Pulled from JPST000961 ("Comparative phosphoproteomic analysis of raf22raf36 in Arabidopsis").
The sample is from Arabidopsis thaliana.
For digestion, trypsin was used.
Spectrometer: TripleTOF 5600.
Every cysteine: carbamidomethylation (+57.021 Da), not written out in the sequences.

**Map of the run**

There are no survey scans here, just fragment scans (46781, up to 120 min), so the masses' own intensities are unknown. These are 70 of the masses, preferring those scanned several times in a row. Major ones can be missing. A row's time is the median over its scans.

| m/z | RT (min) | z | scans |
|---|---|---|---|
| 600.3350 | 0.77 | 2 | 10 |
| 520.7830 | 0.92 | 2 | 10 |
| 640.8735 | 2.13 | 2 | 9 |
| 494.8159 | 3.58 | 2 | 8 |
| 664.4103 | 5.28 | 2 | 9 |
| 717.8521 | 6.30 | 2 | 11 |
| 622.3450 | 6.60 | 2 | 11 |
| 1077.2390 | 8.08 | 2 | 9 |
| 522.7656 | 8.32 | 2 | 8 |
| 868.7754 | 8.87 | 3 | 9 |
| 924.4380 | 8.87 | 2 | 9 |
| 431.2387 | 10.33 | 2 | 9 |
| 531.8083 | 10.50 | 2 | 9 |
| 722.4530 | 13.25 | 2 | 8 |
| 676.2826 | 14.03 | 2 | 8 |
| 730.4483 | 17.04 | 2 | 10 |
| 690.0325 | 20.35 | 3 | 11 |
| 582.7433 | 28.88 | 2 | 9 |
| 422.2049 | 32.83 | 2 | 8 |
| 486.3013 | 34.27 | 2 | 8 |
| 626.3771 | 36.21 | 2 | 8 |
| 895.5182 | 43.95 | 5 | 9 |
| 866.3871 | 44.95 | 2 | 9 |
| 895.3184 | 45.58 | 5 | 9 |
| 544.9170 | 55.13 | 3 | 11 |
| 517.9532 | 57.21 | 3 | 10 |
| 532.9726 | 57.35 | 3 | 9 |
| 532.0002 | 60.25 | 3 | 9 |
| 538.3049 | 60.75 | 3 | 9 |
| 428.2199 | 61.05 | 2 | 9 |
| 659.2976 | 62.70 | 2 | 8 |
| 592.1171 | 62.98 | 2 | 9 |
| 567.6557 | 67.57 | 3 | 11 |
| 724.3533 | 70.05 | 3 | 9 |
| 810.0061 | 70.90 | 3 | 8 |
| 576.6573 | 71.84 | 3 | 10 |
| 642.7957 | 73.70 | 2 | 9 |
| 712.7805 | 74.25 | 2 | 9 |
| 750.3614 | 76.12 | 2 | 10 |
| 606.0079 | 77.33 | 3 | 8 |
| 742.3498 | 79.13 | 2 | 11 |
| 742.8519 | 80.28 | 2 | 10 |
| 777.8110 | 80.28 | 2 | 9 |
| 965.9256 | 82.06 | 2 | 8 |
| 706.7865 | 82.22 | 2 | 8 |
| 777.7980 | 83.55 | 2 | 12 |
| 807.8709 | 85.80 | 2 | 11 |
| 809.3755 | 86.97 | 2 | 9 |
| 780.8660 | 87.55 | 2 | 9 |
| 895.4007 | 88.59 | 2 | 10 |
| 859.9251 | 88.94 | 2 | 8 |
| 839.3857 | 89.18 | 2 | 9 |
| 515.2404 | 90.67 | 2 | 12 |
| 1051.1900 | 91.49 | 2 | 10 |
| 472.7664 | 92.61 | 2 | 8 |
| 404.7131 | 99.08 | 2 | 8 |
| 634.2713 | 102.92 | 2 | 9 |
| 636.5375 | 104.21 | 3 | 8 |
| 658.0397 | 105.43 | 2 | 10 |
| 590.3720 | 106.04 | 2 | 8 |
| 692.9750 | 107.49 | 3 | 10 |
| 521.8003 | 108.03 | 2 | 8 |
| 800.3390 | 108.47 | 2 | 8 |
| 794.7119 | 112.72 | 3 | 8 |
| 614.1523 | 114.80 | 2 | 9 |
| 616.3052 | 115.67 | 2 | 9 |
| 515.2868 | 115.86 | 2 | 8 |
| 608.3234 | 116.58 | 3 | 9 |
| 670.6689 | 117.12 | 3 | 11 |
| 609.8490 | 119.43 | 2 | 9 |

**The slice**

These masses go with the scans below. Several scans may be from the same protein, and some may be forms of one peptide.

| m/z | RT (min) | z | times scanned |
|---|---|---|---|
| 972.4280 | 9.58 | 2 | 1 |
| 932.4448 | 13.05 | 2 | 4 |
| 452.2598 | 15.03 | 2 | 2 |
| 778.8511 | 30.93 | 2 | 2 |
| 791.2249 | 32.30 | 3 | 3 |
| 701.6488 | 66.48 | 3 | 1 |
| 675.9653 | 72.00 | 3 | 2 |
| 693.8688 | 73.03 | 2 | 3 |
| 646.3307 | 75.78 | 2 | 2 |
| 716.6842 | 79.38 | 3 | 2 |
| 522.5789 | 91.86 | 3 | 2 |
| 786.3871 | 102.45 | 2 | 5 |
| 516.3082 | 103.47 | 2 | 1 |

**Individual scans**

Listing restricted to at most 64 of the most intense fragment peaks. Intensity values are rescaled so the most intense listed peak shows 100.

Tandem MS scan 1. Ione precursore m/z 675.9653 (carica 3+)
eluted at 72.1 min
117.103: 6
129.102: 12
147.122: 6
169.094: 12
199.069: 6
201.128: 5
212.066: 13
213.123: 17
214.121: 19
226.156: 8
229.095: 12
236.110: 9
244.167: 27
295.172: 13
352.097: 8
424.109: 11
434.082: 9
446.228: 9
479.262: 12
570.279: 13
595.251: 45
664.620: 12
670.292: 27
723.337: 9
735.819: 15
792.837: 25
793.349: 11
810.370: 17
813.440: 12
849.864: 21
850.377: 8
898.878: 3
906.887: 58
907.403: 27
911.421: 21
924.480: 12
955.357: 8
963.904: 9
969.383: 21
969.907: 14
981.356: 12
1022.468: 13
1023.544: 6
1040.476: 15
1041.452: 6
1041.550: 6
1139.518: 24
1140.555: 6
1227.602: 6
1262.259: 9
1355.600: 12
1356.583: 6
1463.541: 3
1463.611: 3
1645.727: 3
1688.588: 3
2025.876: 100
Call: VNNNNDSEVETSKPSS[Phospho]PK (85%); alternatively VNNNNDSEVETSKPS[Phospho]SPK (10%)
The fragments leave the site open.
Peak labels (first sequence):
* 244.167 = y2
* 595.251 = y5
* 723.337 = y6
* 810.370 = y7
* 911.421 = y8
* 1040.476 = y9
* 1139.518 = y10
* 570.279 = y10++
* 1355.600 = y12
* 735.819 = y13++
* 792.837 = y14++
* 849.864 = y15++
* 906.887 = y16++
* 963.904 = y17++
* 214.121 = b2
* 129.102 = y1-H2O
* 226.156 = y2-H2O
* 793.349 = y7-NH3
* 813.440 = y8-H3PO4
* 1022.468 = y9-H2O
* 1041.550 = y10-H3PO4
* 969.383 = b9-NH3
* 670.292 = p-NH3+++
* 2025.876 = p
* 229.095 = internal NN

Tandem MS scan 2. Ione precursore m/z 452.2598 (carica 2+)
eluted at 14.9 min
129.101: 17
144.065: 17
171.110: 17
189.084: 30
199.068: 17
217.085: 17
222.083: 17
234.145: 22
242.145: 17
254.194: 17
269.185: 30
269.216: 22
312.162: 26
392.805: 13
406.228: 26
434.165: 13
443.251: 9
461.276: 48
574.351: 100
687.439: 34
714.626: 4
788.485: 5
Call: DTIIGAVSK (99%)
Peak labels:
* 234.145 = y2
* 461.276 = y5
* 574.351 = y6
* 687.439 = y7
* 788.485 = y8
* 217.085 = b2
* 443.251 = b4
* 129.101 = y1-H2O
* 199.068 = b2-H2O
* 189.084 = a2

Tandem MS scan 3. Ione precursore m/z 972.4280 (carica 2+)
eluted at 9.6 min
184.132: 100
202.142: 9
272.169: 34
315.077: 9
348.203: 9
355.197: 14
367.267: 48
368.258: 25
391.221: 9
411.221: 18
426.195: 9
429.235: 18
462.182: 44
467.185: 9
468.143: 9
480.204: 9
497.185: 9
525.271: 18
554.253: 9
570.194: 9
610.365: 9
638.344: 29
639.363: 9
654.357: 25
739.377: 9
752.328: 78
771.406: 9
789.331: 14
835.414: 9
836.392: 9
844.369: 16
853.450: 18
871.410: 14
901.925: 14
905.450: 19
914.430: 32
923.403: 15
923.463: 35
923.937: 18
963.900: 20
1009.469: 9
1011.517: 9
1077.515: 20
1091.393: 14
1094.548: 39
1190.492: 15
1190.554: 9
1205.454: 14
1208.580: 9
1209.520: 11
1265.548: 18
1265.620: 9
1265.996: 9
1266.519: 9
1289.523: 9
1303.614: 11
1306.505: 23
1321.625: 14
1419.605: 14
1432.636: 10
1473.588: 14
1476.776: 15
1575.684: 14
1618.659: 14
Call: VPEAQITNSAT[Phospho]PTTT[Phospho]PR (45%); alternatively VPEAQITNS[Phospho]ATPTTT[Phospho]PR (30%); alternatively VPEAQITNSAT[Phospho]PTT[Phospho]TPR (5%); alternatively something else (20%)
The fragments leave the site open.
Peak labels (first sequence):
* 272.169 = y2
* 752.328 = y6
* 1205.454 = y10
* 1306.505 = y11
* 1419.605 = y12
* 1618.659 = y14
* 525.271 = b5
* 638.344 = b6
* 853.450 = b8
* 1011.517 = b10
* 654.357 = y6-H3PO4
* 554.253 = y10-H3PO4++
* 1321.625 = y12-H3PO4
* 923.463 = b9-NH3
* 1094.548 = b11-H3PO4
* 963.900 = p-NH3++
* 426.195 = internal PEAQ

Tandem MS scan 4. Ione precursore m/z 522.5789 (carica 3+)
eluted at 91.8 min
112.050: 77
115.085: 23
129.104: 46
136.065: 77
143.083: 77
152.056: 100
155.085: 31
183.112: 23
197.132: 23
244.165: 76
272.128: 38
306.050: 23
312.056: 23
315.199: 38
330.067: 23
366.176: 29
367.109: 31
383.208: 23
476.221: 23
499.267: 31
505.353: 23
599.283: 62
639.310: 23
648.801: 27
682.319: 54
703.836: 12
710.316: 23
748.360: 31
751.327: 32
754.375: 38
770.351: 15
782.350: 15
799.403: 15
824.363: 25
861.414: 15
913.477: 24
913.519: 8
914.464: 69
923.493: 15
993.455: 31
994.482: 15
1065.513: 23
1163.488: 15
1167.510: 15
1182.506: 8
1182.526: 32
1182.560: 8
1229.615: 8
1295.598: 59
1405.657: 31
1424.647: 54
Call: AAEIST[Phospho]PERTDAPK (50%); alternatively AAEIS[Phospho]TPERTDAPK (40%)
The fragments leave the site open.
Peak labels (first sequence):
* 244.165 = y2
* 315.199 = y3
* 913.477 = y8
* 143.083 = b2
* 272.128 = b3
* 710.316 = b13++
* 129.104 = y1-H2O
* 799.403 = y7-NH3
* 1163.488 = y10-H2O
* 1405.657 = y12-H2O
* 115.085 = a2
* 383.208 = internal PER
* 599.283 = internal PERTD

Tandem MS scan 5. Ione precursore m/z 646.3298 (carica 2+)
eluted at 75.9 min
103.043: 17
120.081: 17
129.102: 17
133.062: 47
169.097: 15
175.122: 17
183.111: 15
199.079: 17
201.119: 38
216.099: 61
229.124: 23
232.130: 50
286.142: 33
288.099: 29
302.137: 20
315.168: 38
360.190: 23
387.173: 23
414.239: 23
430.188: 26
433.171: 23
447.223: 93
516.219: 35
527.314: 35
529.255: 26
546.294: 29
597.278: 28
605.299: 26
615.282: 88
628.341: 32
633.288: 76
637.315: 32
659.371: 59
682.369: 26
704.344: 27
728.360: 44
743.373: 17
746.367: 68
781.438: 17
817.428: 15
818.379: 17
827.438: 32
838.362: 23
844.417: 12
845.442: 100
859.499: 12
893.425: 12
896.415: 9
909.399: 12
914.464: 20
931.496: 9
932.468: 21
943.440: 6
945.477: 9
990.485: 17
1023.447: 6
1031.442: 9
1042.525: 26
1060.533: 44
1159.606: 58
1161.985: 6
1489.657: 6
Call: DLGM[Oxidation]TVLVSQVN (99%)
Peak labels:
* 133.062 = y1
* 232.130 = y2
* 360.190 = y3
* 447.223 = y4
* 546.294 = y5
* 659.371 = y6
* 859.499 = y8
* 286.142 = b3
* 433.171 = b4
* 633.288 = b6
* 746.367 = b7
* 845.442 = b8
* 932.468 = b9
* 1060.533 = b10
* 1159.606 = b11
* 430.188 = y4-NH3
* 529.255 = y5-NH3
* 516.219 = b5-H2O
* 615.282 = b6-H2O
* 728.360 = b7-H2O
* 827.438 = b8-H2O
* 914.464 = b9-H2O
* 1042.525 = b10-H2O
* 605.299 = a6
* 637.315 = p-H2O++
* 216.099 = internal SQ
* 315.168 = internal VSQ

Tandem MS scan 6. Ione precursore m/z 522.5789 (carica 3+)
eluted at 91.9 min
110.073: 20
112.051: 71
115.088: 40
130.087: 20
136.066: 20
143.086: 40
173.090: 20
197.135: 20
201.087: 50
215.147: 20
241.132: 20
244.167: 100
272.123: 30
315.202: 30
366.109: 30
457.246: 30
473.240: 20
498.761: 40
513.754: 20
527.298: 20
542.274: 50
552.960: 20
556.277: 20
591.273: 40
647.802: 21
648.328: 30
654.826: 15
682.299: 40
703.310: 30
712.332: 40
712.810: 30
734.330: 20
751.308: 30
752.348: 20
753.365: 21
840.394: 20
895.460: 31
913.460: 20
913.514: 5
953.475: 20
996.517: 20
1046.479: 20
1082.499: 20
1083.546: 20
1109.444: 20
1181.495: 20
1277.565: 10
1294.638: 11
Call: AAEIST[Phospho]PERTDAPK (98%)
Peak labels:
* 244.167 = y2
* 315.202 = y3
* 913.460 = y8
* 457.246 = y8++
* 591.273 = y10++
* 647.802 = y11++
* 712.332 = y12++
* 272.123 = b3
* 130.087 = y1-NH3
* 895.460 = y8-H2O
* 996.517 = y9-H3PO4
* 498.761 = y9-H3PO4++
* 1083.546 = y10-H3PO4
* 542.274 = y10-H3PO4++
* 1277.565 = y11-NH3
* 703.310 = y12-H2O++
* 115.088 = a2
* 201.087 = internal AE
* 366.109 = internal ST[Phospho]P

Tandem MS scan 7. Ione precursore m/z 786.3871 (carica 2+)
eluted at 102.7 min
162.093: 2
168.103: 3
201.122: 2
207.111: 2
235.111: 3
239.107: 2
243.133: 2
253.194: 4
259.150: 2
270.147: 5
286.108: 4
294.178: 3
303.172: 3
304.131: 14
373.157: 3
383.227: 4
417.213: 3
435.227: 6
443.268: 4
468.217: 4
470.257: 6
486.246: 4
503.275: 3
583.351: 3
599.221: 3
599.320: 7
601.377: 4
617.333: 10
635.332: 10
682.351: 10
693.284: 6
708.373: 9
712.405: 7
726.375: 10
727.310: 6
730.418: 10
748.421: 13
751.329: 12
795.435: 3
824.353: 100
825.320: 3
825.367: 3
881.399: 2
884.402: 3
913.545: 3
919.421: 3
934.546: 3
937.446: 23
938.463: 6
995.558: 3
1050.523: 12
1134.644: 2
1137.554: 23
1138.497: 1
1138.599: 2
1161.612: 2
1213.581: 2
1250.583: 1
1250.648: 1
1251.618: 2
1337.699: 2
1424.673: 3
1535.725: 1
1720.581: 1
Call: FSSLSLLPSQTS[Phospho]PK (90%)
Peak labels:
* 727.310 = y6
* 824.353 = y7
* 937.446 = y8
* 1050.523 = y9
* 1137.554 = y10
* 1250.648 = y11
* 235.111 = b2
* 435.227 = b4
* 635.332 = b6
* 748.421 = b7
* 1161.612 = b11
* 726.375 = y7-H3PO4
* 919.421 = y8-H2O
* 304.131 = b3-H2O
* 417.213 = b4-H2O
* 617.333 = b6-H2O
* 730.418 = b7-H2O
* 207.111 = a2
* 201.122 = internal SL

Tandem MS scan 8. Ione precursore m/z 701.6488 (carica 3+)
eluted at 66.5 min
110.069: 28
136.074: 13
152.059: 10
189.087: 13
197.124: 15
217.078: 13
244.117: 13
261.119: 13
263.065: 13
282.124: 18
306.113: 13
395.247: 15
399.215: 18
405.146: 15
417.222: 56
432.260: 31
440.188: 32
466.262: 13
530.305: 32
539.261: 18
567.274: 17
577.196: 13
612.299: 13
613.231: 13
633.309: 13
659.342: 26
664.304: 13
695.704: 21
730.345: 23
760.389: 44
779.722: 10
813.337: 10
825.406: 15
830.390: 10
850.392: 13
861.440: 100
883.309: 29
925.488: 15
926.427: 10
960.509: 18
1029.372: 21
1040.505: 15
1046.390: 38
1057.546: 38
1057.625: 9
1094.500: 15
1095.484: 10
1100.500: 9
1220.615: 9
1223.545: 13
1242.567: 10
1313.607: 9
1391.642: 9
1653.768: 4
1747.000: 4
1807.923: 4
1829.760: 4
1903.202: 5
Call: NYVDM[Oxidation]DEYPVTTELQNR (99%)
Peak labels:
* 417.222 = y3
* 530.305 = y4
* 659.342 = y5
* 760.389 = y6
* 861.440 = y7
* 960.509 = y8
* 1057.546 = y9
* 1220.615 = y10
* 883.309 = b7
* 1046.390 = b8
* 136.074 = Imm-Y

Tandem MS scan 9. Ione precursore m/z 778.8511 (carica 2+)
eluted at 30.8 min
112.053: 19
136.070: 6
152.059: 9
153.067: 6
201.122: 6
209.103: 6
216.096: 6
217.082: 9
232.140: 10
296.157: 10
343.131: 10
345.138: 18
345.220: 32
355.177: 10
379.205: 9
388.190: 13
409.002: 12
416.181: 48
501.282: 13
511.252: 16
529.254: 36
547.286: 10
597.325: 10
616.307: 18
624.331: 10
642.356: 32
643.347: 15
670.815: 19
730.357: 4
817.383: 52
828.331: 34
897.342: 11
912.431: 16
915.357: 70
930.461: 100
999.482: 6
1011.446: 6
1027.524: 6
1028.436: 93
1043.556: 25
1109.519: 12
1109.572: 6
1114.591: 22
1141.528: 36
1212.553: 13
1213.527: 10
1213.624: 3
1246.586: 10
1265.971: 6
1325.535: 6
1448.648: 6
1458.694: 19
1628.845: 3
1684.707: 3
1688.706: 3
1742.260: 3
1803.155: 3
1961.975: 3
Call: TDQAILSNS[Phospho]SDLGR (99%)
Peak labels:
* 232.140 = y2
* 345.220 = y3
* 547.286 = y5
* 828.331 = y7
* 915.357 = y8
* 1028.436 = y9
* 1141.528 = y10
* 1212.553 = y11
* 670.815 = y12++
* 217.082 = b2
* 345.138 = b3
* 416.181 = b4
* 529.254 = b5
* 642.356 = b6
* 616.307 = y6-H3PO4
* 730.357 = y7-H3PO4
* 817.383 = y8-H3PO4
* 897.342 = y8-H2O
* 930.461 = y9-H3PO4
* 1043.556 = y10-H3PO4
* 1114.591 = y11-H3PO4
* 511.252 = b5-H2O
* 624.331 = b6-H2O
* 912.431 = b9-H3PO4
* 999.482 = b10-H3PO4
* 201.122 = internal LS

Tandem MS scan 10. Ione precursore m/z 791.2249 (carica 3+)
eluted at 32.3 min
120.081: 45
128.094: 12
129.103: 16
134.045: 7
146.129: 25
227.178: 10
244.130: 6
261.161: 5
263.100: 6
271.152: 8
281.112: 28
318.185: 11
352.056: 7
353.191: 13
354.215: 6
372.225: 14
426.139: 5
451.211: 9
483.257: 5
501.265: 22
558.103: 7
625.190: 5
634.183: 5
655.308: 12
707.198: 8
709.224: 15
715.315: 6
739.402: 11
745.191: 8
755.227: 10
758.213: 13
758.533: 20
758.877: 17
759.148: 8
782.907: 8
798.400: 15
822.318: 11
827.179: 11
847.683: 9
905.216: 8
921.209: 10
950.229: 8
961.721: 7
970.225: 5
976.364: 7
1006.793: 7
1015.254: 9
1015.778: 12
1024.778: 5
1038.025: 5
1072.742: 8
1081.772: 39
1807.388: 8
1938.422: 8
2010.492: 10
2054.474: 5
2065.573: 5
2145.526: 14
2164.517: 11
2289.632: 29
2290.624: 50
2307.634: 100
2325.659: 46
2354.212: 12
Call: no peptide assigned

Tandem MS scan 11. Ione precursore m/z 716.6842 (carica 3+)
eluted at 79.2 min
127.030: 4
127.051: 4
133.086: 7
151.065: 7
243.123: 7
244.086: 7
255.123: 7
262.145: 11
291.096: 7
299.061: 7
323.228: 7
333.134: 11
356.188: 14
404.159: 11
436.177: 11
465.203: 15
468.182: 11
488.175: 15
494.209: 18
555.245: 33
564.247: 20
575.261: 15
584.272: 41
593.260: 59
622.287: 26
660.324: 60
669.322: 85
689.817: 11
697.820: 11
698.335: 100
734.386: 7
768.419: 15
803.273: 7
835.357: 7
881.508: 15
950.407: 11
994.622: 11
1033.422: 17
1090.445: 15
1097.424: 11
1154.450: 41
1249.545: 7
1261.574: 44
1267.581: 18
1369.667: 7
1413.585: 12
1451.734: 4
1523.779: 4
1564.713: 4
Call: NLQDIIAILGM[Oxidation]DELSEDDK (99%)
Peak labels:
* 262.145 = y2
* 835.357 = y7
* 950.407 = y8
* 1097.424 = y9
* 1154.450 = y10
* 1564.713 = y14
* 356.188 = b3
* 768.419 = b7
* 881.508 = b8
* 1033.422 = y9-CH4SO
* 1090.445 = y10-CH4SO
* 1249.545 = y11-H2O

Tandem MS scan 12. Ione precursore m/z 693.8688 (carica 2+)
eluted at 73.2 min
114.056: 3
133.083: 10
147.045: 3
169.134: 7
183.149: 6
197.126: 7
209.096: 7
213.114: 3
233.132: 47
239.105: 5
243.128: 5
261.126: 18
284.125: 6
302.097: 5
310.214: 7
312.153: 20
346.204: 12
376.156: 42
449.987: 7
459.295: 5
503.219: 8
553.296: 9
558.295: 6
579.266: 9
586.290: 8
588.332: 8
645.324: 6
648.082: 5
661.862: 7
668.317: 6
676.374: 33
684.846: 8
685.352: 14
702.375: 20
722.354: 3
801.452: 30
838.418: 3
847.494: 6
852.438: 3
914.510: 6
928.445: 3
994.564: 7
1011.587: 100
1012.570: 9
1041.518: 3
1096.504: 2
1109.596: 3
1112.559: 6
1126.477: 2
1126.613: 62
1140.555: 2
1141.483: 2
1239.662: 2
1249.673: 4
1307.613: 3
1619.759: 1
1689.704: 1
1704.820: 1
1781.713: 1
Call: M[Oxidation]IDPIVNELAQK (99%)
Peak labels:
* 346.204 = y3
* 459.295 = y4
* 588.332 = y5
* 702.375 = y6
* 801.452 = y7
* 1011.587 = y9
* 1126.613 = y10
* 261.126 = b2
* 376.156 = b3
* 586.290 = b5
* 685.352 = b6
* 928.445 = b8
* 1041.518 = b9
* 1112.559 = b10
* 994.564 = y9-NH3
* 1109.596 = y10-NH3
* 312.153 = b3-CH4SO
* 233.132 = a2
* 558.295 = a5
* 310.214 = internal PIV
* 553.296 = internal PIVNE

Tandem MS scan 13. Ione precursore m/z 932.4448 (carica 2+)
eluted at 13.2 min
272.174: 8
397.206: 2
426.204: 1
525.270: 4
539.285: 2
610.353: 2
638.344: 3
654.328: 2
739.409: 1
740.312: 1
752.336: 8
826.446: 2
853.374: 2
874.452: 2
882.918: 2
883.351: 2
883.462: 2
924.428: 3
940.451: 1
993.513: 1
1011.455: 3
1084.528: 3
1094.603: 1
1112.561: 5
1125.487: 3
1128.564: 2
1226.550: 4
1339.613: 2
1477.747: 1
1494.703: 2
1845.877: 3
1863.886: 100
Call: VPEAQITNSATPTTT[Phospho]PR (65%); alternatively VPEAQITNSATPT[Phospho]TTPR (20%); alternatively VPEAQITNSATPTT[Phospho]TPR (15%)
The fragments leave the site open.
Peak labels (first sequence):
* 272.174 = y2
* 752.336 = y6
* 853.374 = y7
* 924.428 = y8
* 1011.455 = y9
* 1125.487 = y10
* 1226.550 = y11
* 1339.613 = y12
* 882.918 = y16++
* 397.206 = b4
* 525.270 = b5
* 638.344 = b6
* 739.409 = b7
* 1112.561 = b11
* 826.446 = y8-H3PO4
* 1128.564 = y11-H3PO4
* 993.513 = b10-H2O
* 610.353 = a6
* 883.462 = p-H3PO4++
* 1863.886 = p
* 539.285 = internal PEAQI

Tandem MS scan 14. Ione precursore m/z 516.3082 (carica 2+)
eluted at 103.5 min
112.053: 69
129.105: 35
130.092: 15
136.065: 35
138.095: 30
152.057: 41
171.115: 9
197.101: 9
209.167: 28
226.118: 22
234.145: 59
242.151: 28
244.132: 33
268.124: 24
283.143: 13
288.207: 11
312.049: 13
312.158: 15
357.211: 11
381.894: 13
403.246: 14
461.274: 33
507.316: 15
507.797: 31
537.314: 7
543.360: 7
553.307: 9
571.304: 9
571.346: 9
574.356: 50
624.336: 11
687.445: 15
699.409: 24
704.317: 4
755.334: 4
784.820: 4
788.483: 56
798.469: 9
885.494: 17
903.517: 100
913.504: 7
Relative to scan 2, this peptide measures about 128.10 Da heavier. The peaks in common include scan 2's y2, y5, y6, y7 and y8. Shifted by that mass: scan 2's b4 to 571.346 (b5 here).
Call: KDTIIGAVSK (99%)
Peak labels:
* 234.145 = y2
* 461.274 = y5
* 574.356 = y6
* 687.445 = y7
* 788.483 = y8
* 903.517 = y9
* 244.132 = b2
* 571.346 = b5
* 699.409 = b7
* 798.469 = b8
* 885.494 = b9
* 226.118 = b2-H2O
* 507.797 = p-NH3++
* 171.115 = internal IG
* 242.151 = internal IGA

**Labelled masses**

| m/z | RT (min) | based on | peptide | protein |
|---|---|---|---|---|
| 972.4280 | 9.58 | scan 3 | VPEAQITNSAT[Phospho]PTTT[Phospho]PR (site uncertain) | SAP domain-containing protein (A0A178V0X9) |
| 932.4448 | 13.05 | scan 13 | VPEAQITNSATPTTT[Phospho]PR (site uncertain) | SAP domain-containing protein (A0A178V0X9) |
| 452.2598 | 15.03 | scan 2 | DTIIGAVSK | At1g03680 |
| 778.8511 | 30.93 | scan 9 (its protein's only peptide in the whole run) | TDQAILSNS[Phospho]SDLGR | At1g22280 (rests on one peptide) |
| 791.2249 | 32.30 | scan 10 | unassigned | - |
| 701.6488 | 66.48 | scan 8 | NYVDM[Oxidation]DEYPVTTELQNR | GAD1 (or a close relative) |
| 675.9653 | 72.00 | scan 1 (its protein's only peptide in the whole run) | VNNNNDSEVETSKPSS[Phospho]PK (site uncertain) | hypothetical protein (A0A654GBI3) (rests on one peptide) |
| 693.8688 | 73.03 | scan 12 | M[Oxidation]IDPIVNELAQK | At1g03680 |
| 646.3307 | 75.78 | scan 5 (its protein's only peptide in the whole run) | DLGM[Oxidation]TVLVSQVN | TS1 (rests on one peptide) |
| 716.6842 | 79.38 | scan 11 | NLQDIIAILGM[Oxidation]DELSEDDK | At5g08670 (or a close relative) |
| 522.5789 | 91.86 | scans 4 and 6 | AAEIST[Phospho]PERTDAPK | PDS5C |
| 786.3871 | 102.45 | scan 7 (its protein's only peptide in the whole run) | FSSLSLLPSQTS[Phospho]PK | MKP1 (rests on one peptide) |
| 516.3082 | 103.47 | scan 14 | KDTIIGAVSK | At1g03680 |

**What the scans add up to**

- Scans 2, 12 and 14: 3 peptides of Thioredoxin M1, chloroplastic (At1g03680, O48737). These scans cover residues 109-120 and 159-168 of its 179 residues.